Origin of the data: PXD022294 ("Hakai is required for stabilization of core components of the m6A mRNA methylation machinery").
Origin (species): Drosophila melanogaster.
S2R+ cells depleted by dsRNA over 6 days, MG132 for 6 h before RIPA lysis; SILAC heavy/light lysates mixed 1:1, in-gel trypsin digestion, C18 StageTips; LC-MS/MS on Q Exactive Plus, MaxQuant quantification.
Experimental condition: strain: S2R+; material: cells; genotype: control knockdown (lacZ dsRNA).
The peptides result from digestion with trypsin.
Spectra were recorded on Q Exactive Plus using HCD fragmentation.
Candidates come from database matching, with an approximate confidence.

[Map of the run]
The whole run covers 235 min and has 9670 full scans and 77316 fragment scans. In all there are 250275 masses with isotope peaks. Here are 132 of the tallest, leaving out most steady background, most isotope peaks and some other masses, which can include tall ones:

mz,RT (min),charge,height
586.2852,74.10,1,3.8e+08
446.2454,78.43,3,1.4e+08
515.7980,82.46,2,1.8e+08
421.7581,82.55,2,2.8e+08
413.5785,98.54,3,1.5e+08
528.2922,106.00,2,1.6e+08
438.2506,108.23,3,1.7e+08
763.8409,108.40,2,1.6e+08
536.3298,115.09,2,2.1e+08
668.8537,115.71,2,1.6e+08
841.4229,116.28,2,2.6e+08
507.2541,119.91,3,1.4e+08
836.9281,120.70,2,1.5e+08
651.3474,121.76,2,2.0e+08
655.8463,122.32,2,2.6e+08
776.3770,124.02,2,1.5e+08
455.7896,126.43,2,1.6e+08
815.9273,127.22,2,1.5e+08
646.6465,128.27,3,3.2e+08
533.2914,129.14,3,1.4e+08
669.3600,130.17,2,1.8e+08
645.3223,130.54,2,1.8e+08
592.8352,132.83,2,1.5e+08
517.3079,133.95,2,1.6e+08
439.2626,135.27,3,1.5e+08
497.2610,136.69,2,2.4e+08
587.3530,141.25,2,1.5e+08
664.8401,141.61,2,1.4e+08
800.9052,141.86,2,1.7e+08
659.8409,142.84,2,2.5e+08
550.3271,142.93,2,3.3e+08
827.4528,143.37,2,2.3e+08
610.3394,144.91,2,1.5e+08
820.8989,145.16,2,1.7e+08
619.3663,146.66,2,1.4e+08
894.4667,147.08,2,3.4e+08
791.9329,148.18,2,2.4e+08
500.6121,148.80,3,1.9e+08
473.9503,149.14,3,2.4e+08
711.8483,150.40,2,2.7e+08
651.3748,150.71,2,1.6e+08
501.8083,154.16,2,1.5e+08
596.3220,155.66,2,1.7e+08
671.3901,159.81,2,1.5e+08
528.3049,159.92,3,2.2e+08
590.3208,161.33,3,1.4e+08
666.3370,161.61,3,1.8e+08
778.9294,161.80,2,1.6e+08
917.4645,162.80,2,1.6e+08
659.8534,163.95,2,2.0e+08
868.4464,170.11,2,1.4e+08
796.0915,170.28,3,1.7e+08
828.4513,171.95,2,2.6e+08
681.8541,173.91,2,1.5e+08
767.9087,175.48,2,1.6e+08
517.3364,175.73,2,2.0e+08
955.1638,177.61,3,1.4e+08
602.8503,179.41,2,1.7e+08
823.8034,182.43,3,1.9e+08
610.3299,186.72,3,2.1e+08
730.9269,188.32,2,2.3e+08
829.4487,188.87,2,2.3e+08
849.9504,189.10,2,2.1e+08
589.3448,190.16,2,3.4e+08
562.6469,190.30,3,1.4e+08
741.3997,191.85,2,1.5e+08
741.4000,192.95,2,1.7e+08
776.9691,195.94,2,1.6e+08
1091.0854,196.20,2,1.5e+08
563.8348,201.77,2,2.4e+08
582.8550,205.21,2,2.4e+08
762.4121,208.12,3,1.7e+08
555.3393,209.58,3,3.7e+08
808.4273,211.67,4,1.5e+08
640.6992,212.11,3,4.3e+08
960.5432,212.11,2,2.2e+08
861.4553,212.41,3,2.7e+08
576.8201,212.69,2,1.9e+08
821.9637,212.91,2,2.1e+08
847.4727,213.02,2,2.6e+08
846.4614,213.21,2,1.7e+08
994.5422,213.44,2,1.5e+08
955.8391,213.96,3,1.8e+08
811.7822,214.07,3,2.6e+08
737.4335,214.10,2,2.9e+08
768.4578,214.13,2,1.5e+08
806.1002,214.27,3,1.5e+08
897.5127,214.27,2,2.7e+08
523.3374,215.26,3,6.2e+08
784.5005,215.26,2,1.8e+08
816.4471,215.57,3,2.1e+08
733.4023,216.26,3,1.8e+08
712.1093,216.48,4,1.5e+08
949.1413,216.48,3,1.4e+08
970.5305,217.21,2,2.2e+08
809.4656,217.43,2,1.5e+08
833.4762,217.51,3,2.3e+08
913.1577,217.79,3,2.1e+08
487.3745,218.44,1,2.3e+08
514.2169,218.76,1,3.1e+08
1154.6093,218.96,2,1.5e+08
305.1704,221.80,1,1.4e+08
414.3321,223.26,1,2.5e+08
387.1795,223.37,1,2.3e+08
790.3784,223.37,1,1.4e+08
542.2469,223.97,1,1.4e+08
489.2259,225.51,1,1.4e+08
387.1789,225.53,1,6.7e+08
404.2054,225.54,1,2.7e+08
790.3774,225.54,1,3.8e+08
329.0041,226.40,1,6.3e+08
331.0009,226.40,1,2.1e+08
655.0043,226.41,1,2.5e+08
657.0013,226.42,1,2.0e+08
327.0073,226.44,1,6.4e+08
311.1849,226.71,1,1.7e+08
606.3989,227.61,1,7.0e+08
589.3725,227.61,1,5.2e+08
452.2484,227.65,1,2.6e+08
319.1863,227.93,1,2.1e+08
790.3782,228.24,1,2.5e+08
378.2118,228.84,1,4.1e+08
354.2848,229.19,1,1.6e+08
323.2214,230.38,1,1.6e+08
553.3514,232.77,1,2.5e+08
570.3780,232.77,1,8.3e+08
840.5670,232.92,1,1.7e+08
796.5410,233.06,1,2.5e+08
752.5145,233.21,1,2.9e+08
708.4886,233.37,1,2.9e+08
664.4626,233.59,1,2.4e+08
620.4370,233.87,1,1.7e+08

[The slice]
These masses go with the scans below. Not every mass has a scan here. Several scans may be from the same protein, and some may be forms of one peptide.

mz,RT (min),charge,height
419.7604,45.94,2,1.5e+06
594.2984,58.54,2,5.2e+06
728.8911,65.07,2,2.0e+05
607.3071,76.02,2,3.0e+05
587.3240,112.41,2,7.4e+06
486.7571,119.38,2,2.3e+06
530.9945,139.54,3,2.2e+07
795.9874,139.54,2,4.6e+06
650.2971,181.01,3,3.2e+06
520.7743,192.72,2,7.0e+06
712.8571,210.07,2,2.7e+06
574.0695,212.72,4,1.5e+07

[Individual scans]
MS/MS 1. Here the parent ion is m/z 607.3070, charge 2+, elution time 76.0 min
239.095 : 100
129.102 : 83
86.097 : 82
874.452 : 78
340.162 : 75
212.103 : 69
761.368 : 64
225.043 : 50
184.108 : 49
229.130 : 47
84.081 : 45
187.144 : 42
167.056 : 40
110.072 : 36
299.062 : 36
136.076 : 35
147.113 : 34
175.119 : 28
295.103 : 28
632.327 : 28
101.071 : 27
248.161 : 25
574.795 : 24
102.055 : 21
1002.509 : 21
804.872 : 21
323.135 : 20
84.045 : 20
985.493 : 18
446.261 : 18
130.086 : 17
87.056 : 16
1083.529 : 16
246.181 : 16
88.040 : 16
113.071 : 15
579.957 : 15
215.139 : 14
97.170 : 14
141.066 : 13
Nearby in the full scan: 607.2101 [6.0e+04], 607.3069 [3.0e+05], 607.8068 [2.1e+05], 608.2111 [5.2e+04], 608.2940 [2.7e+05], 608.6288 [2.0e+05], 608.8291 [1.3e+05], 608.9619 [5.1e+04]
Best candidate: (+26.02)-NAQIEADAEVK - fair, 80%
Protein: LD26789p (Ranbp21, Q9VWE7), if the peptide is right
Fragment annotation:
- E-H2O immonium, 84.05
- K-NH3 immonium, 84.08
- L/I immonium, 86.10
- N immonium, 87.06
- D immonium, 88.04
- Q immonium, 101.07
- E immonium, 102.06
- a_1, 113.07
- y_1-H2O, 129.10
- y_1-NH3, 130.09
- b_1, 141.07
- y_1, 147.11
- a_2, 184.11
- b_2, 212.10
- y_2, 246.18
- b_3-NH3, 323.14
- b_3, 340.16
- y_4, 446.26
- y_6, 632.33
- y_7, 761.37
- y_8, 874.45
- y_9-NH3, 985.49
- y_9, 1002.51

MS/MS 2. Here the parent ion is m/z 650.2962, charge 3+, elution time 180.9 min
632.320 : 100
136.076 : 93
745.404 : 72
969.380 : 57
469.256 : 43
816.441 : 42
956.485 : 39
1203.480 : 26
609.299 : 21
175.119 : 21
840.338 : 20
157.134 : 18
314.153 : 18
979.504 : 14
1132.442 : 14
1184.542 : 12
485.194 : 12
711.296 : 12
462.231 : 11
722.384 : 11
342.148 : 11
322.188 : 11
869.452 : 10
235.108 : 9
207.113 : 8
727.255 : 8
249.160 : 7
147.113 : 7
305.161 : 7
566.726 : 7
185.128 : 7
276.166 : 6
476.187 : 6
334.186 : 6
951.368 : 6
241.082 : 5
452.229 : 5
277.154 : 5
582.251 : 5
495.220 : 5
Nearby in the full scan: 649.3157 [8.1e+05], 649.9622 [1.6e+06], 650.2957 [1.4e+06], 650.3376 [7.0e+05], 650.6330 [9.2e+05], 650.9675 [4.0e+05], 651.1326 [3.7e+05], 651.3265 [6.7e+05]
Best candidate: LEHDSEEEYALYFFR at M+1 - firm, 99%
Protein: LD26789p (Ranbp21, Q9VWE7)
Fragment annotation:
- Y immonium, 136.08
- int. AL-CO, 157.13
- y_1, 175.12
- int. AL, 185.13
- int. YA-CO, 207.11
- int. YA, 235.11
- int. LY-CO, 249.16
- int. LY, 277.15
- y_2-NH3, 305.16
- y_2, 322.19
- y_3-NH3, 452.23
- y_3, 469.26
- b_8-H2O^2, 476.19
- b_8^2, 485.19
- b_4, 495.22
- b_9^2, 566.73
- b_5, 582.25
- y_4, 632.32
- b_6, 711.30
- y_5, 745.40
- y_6, 816.44
- b_7, 840.34
- b_8-H2O, 951.37
- b_8, 969.38
- y_7, 979.50
- b_9, 1132.44
- b_10, 1203.48

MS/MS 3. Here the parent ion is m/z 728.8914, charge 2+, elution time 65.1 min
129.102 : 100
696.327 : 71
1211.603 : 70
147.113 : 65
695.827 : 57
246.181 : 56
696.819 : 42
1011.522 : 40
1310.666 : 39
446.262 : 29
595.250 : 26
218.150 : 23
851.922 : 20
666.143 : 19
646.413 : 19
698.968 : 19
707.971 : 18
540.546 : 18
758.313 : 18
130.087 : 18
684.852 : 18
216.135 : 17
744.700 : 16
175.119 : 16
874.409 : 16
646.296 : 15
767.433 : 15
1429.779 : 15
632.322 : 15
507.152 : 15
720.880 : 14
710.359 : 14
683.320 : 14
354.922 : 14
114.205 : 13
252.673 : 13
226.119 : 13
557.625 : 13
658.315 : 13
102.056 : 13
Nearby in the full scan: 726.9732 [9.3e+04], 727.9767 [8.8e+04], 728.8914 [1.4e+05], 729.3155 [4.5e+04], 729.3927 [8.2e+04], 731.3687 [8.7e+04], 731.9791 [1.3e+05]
Best candidate: LRNAQIEADAEVK - good, 85%
Protein: LD26789p (Ranbp21, Q9VWE7)
Fragment annotation:
- E immonium, 102.06
- y_1-H2O, 129.10
- y_1-NH3, 130.09
- y_1, 147.11
- y_2, 246.18
- y_4, 446.26
- y_6, 632.32
- b_9, 1011.52
- b_11, 1211.60
- b_12, 1310.67

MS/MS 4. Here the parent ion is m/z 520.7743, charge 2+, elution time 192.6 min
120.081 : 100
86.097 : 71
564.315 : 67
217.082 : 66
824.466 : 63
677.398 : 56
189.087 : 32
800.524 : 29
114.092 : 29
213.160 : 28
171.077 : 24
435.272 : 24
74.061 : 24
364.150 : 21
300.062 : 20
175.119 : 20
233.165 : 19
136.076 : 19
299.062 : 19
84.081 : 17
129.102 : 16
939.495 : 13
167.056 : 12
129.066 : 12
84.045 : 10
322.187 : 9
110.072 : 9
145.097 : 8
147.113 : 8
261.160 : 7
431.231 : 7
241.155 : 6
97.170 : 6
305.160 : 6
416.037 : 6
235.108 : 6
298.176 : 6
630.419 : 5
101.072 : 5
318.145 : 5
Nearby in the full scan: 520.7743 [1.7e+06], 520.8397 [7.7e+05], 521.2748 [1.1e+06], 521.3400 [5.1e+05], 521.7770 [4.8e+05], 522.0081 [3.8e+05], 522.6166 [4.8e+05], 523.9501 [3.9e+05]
Best candidate: TDFLEIFR - firm, 99%
Protein: LD26789p (Ranbp21, Q9VWE7)
Fragment annotation:
- a_1, 74.06
- E-H2O immonium, 84.05
- L/I immonium, 86.10
- F immonium, 120.08
- y_1, 175.12
- a_2, 189.09
- b_2, 217.08
- int. FL-CO, 233.17
- int. FL, 261.16
- y_2-NH3, 305.16
- y_2, 322.19
- b_3, 364.15
- y_3, 435.27
- y_4, 564.32
- y_5, 677.40
- y_6, 824.47
- y_7, 939.50

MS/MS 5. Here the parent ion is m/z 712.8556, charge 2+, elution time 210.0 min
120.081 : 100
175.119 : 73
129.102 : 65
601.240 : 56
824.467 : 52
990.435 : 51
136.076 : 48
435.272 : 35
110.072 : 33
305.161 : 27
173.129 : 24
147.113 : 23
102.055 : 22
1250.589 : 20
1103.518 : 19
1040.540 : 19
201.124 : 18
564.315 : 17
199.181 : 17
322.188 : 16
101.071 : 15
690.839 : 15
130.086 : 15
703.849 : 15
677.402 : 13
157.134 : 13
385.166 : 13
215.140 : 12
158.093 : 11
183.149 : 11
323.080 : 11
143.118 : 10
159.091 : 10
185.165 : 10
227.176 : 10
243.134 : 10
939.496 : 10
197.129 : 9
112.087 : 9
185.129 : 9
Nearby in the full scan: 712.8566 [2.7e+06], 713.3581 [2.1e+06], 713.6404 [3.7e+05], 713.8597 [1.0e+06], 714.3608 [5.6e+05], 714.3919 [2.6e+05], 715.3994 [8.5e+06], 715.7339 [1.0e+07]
Compared with scan 4, this peptide measures about 384.16 Da heavier. Shared peaks include that scan's y_1, y_2, y_3, y_4, y_5, y_6 and y_7. Moved by the same mass: that scan's b_2 to 601.24 (b_4 here).
Best candidate: C(+125.05)RTDFLEIFR - firm, 99%
Protein: LD26789p (Ranbp21, Q9VWE7)
Fragment annotation:
- E immonium, 102.06
- R-NH3 immonium, 112.09
- F immonium, 120.08
- y_1-NH3, 158.09
- y_1, 175.12
- int. LE-CO, 215.14
- int. LE, 243.13
- y_2-NH3, 305.16
- y_2, 322.19
- b_2, 385.17
- y_3, 435.27
- y_4, 564.32
- b_4, 601.24
- y_5, 677.40
- prec-H2O^2, 703.85
- y_6, 824.47
- y_7, 939.50
- b_7, 990.44
- y_8, 1040.54
- b_8, 1103.52
- b_9, 1250.59

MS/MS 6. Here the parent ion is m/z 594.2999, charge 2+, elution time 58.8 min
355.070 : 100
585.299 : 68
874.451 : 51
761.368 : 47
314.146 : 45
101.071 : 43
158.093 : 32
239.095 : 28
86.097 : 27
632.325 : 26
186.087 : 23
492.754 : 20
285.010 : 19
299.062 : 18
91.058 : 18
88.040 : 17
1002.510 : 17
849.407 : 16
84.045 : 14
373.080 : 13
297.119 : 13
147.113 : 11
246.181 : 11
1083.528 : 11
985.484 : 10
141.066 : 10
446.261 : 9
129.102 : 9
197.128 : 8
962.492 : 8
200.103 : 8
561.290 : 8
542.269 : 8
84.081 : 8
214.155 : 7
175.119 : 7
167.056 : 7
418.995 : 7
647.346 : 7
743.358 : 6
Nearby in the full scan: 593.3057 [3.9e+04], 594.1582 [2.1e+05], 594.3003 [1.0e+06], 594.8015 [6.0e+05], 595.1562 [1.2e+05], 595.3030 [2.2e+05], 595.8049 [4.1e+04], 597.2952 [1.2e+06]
Relative to scan 3, the neutral mass is about 269.18 Da lighter. Shared peaks include that scan's y_1, y_2, y_4 and y_6.
Best candidate: NAQIEADAEVK - firm, 99%
Protein: LD26789p (Ranbp21, Q9VWE7)
Fragment annotation:
- E-H2O immonium, 84.05
- K-NH3 immonium, 84.08
- L/I immonium, 86.10
- D immonium, 88.04
- Q immonium, 101.07
- y_1-H2O, 129.10
- y_1, 147.11
- a_2, 158.09
- b_2, 186.09
- int. AQ, 200.10
- y_2, 246.18
- b_3-NH3, 297.12
- b_3, 314.15
- y_4, 446.26
- y_9-H2O^2, 492.75
- y_5, 561.29
- prec-H2O^2, 585.30
- y_6, 632.33
- y_7-H2O, 743.36
- y_7, 761.37
- y_8, 874.45
- y_9-NH3, 985.48
- y_9, 1002.51

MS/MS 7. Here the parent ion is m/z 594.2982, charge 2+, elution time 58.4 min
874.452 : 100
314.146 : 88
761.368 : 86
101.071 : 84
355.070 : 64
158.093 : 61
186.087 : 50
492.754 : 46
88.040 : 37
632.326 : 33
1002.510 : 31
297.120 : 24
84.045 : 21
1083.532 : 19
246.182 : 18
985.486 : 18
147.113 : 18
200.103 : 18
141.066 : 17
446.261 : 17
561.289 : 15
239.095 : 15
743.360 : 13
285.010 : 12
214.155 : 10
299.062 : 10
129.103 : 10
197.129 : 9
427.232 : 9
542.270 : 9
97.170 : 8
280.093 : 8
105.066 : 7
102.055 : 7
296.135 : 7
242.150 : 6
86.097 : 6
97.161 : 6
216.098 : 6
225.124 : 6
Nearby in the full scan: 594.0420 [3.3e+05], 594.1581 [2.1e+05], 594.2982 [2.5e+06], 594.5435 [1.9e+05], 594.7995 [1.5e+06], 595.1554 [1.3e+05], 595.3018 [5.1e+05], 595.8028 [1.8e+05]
The same precursor as scan 6 and at about the same time. Shared peaks include that scan's y_1, y_2, y_4, y_5, y_6, y_7, y_8 and y_9.
Best candidate: NAQIEADAEVK - firm, 99%
Protein: LD26789p (Ranbp21, Q9VWE7)
Fragment annotation:
- E-H2O immonium, 84.05
- L/I immonium, 86.10
- D immonium, 88.04
- Q immonium, 101.07
- E immonium, 102.06
- y_1-H2O, 129.10
- y_1, 147.11
- a_2, 158.09
- b_2, 186.09
- int. AQ, 200.10
- int. QI-CO, 214.16
- int. QI, 242.15
- y_2, 246.18
- b_3-H2O, 296.14
- b_3-NH3, 297.12
- b_3, 314.15
- b_4, 427.23
- y_4, 446.26
- y_9-H2O^2, 492.75
- y_5, 561.29
- y_6, 632.33
- y_7-H2O, 743.36
- y_7, 761.37
- y_8, 874.45
- y_9-NH3, 985.49
- y_9, 1002.51

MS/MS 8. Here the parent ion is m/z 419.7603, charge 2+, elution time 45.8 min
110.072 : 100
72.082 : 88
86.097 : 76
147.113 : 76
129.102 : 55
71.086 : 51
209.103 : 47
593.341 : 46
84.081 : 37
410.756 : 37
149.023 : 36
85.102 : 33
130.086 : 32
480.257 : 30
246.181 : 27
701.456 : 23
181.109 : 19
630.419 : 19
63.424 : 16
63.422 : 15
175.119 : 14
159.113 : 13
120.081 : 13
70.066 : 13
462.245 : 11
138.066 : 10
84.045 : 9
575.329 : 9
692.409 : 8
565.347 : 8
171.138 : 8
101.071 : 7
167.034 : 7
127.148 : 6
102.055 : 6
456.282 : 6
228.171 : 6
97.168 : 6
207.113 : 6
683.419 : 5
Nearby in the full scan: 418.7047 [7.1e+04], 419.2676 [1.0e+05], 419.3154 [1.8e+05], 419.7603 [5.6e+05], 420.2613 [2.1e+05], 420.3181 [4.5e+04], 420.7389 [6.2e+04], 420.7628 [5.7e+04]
Best candidate: HAASLLVK - firm, 99%
Protein: LD26789p (Ranbp21, Q9VWE7)
Fragment annotation:
- V immonium, 72.08
- K-NH3 immonium, 84.08
- L/I immonium, 86.10
- H immonium, 110.07
- y_1-H2O, 129.10
- y_1-NH3, 130.09
- y_1, 147.11
- a_2, 181.11
- b_2, 209.10
- y_2-H2O, 228.17
- y_2, 246.18
- prec-H2O^2, 410.76
- b_5-H2O, 462.25
- b_5, 480.26
- a_6, 565.35
- b_6-H2O, 575.33
- b_6, 593.34
- y_6, 630.42
- b_7, 692.41
- y_7, 701.46

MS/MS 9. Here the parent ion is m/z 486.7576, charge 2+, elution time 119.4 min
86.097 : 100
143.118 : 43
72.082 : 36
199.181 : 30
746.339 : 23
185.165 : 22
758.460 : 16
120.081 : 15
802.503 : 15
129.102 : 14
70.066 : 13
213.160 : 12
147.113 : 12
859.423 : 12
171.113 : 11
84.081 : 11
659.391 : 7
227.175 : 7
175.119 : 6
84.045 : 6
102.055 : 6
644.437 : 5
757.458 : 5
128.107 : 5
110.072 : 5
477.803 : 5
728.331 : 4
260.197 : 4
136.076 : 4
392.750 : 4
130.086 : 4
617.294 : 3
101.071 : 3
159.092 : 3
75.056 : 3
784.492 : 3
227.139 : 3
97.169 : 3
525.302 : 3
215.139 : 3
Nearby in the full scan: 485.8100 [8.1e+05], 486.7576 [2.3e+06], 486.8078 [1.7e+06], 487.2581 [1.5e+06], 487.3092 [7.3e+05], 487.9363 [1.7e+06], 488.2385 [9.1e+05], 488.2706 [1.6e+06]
Best candidate: LLEEC(+125.05)LK - firm, 99%
Protein: LD26789p (Ranbp21, Q9VWE7)
Fragment annotation:
- E-H2O immonium, 84.05
- K-NH3 immonium, 84.08
- L/I immonium, 86.10
- E immonium, 102.06
- y_1-H2O, 129.10
- y_1-NH3, 130.09
- y_1, 147.11
- a_2, 199.18
- b_2, 227.18
- y_2, 260.20
- y_4, 617.29
- y_5-H2O, 728.33
- y_5, 746.34
- y_6, 859.42

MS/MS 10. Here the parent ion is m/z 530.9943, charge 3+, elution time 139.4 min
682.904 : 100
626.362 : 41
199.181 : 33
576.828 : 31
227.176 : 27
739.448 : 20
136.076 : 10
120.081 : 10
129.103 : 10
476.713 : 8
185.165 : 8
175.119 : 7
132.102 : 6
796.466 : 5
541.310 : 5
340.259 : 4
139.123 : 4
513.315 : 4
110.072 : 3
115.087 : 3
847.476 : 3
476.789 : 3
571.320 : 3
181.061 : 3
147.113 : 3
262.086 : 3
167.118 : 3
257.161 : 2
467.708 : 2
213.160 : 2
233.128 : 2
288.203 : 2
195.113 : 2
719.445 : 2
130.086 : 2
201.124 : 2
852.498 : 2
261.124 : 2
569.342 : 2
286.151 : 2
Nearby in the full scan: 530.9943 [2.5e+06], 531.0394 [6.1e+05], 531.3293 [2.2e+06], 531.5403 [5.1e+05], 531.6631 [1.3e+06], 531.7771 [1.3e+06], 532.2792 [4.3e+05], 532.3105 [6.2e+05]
Best candidate: ILLVAERPSVPAGLR - firm, 99%
Protein: LD26789p (Ranbp21, Q9VWE7)
Fragment annotation:
- y_1, 175.12
- int. LV-CO, 185.17
- a_2, 199.18
- int. LV, 213.16
- b_2, 227.18
- y_5^2, 257.16
- int. ER, 286.15
- y_2, 288.20
- b_3, 340.26
- y_9^2, 476.79
- y_5, 513.32
- y_10^2, 541.31
- y_11^2, 576.83
- y_12^2, 626.36
- y_13^2, 682.90
- y_14^2, 739.45
- y_8, 796.47

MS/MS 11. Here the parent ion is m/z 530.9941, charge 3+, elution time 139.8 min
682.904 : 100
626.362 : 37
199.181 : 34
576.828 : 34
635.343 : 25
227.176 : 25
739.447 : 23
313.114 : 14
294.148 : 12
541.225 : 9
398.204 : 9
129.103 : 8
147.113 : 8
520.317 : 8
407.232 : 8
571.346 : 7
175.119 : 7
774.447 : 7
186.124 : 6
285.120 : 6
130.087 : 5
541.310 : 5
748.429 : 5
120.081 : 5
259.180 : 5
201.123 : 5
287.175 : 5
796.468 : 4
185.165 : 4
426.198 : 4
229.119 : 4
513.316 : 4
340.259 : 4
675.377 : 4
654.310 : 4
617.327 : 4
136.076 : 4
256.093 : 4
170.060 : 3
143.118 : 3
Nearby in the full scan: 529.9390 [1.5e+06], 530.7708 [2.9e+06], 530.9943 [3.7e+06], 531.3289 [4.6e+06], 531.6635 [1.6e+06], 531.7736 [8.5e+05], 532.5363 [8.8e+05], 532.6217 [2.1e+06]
The same precursor as scan 10 and at about the same time. Shared peaks include scan 10's y_1, y_5, y_8, y_10^2, y_11^2, y_12^2, y_13^2 and y_14^2.
Best candidate: ILLVAERPSVPAGLR - firm, 99%
Protein: LD26789p (Ranbp21, Q9VWE7)
Fragment annotation:
- y_1, 175.12
- a_2, 199.18
- b_2, 227.18
- b_3, 340.26
- y_5, 513.32
- y_10^2, 541.31
- y_11^2, 576.83
- y_12^2, 626.36
- y_13^2, 682.90
- y_14^2, 739.45
- y_8, 796.47

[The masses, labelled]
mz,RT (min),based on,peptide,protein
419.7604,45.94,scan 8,HAASLLVK,Ranbp21
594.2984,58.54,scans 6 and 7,NAQIEADAEVK,Ranbp21
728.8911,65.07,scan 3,LRNAQIEADAEVK,Ranbp21
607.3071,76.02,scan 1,(+26.02)-NAQIEADAEVK (uncertain),"Ranbp21, if the peptide is right"
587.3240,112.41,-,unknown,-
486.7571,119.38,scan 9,LLEEC(+125.05)LK,Ranbp21
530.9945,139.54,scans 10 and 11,ILLVAERPSVPAGLR,Ranbp21
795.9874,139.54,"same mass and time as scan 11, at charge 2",ILLVAERPSVPAGLR,Ranbp21
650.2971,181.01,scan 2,LEHDSEEEYALYFFR at M+1,Ranbp21
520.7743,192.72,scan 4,TDFLEIFR,Ranbp21
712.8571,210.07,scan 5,C(+125.05)RTDFLEIFR,Ranbp21
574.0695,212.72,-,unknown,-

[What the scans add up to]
- Scans 2, 3, 4, 5, 6, 7, 8, 9, 10 and 11: 8 peptides of LD26789p (Ranbp21, Q9VWE7). These scans cover residues 434-458, 480-492, 522-543 and 620-627 of its 1241 residues. Scan 1 may belong here too.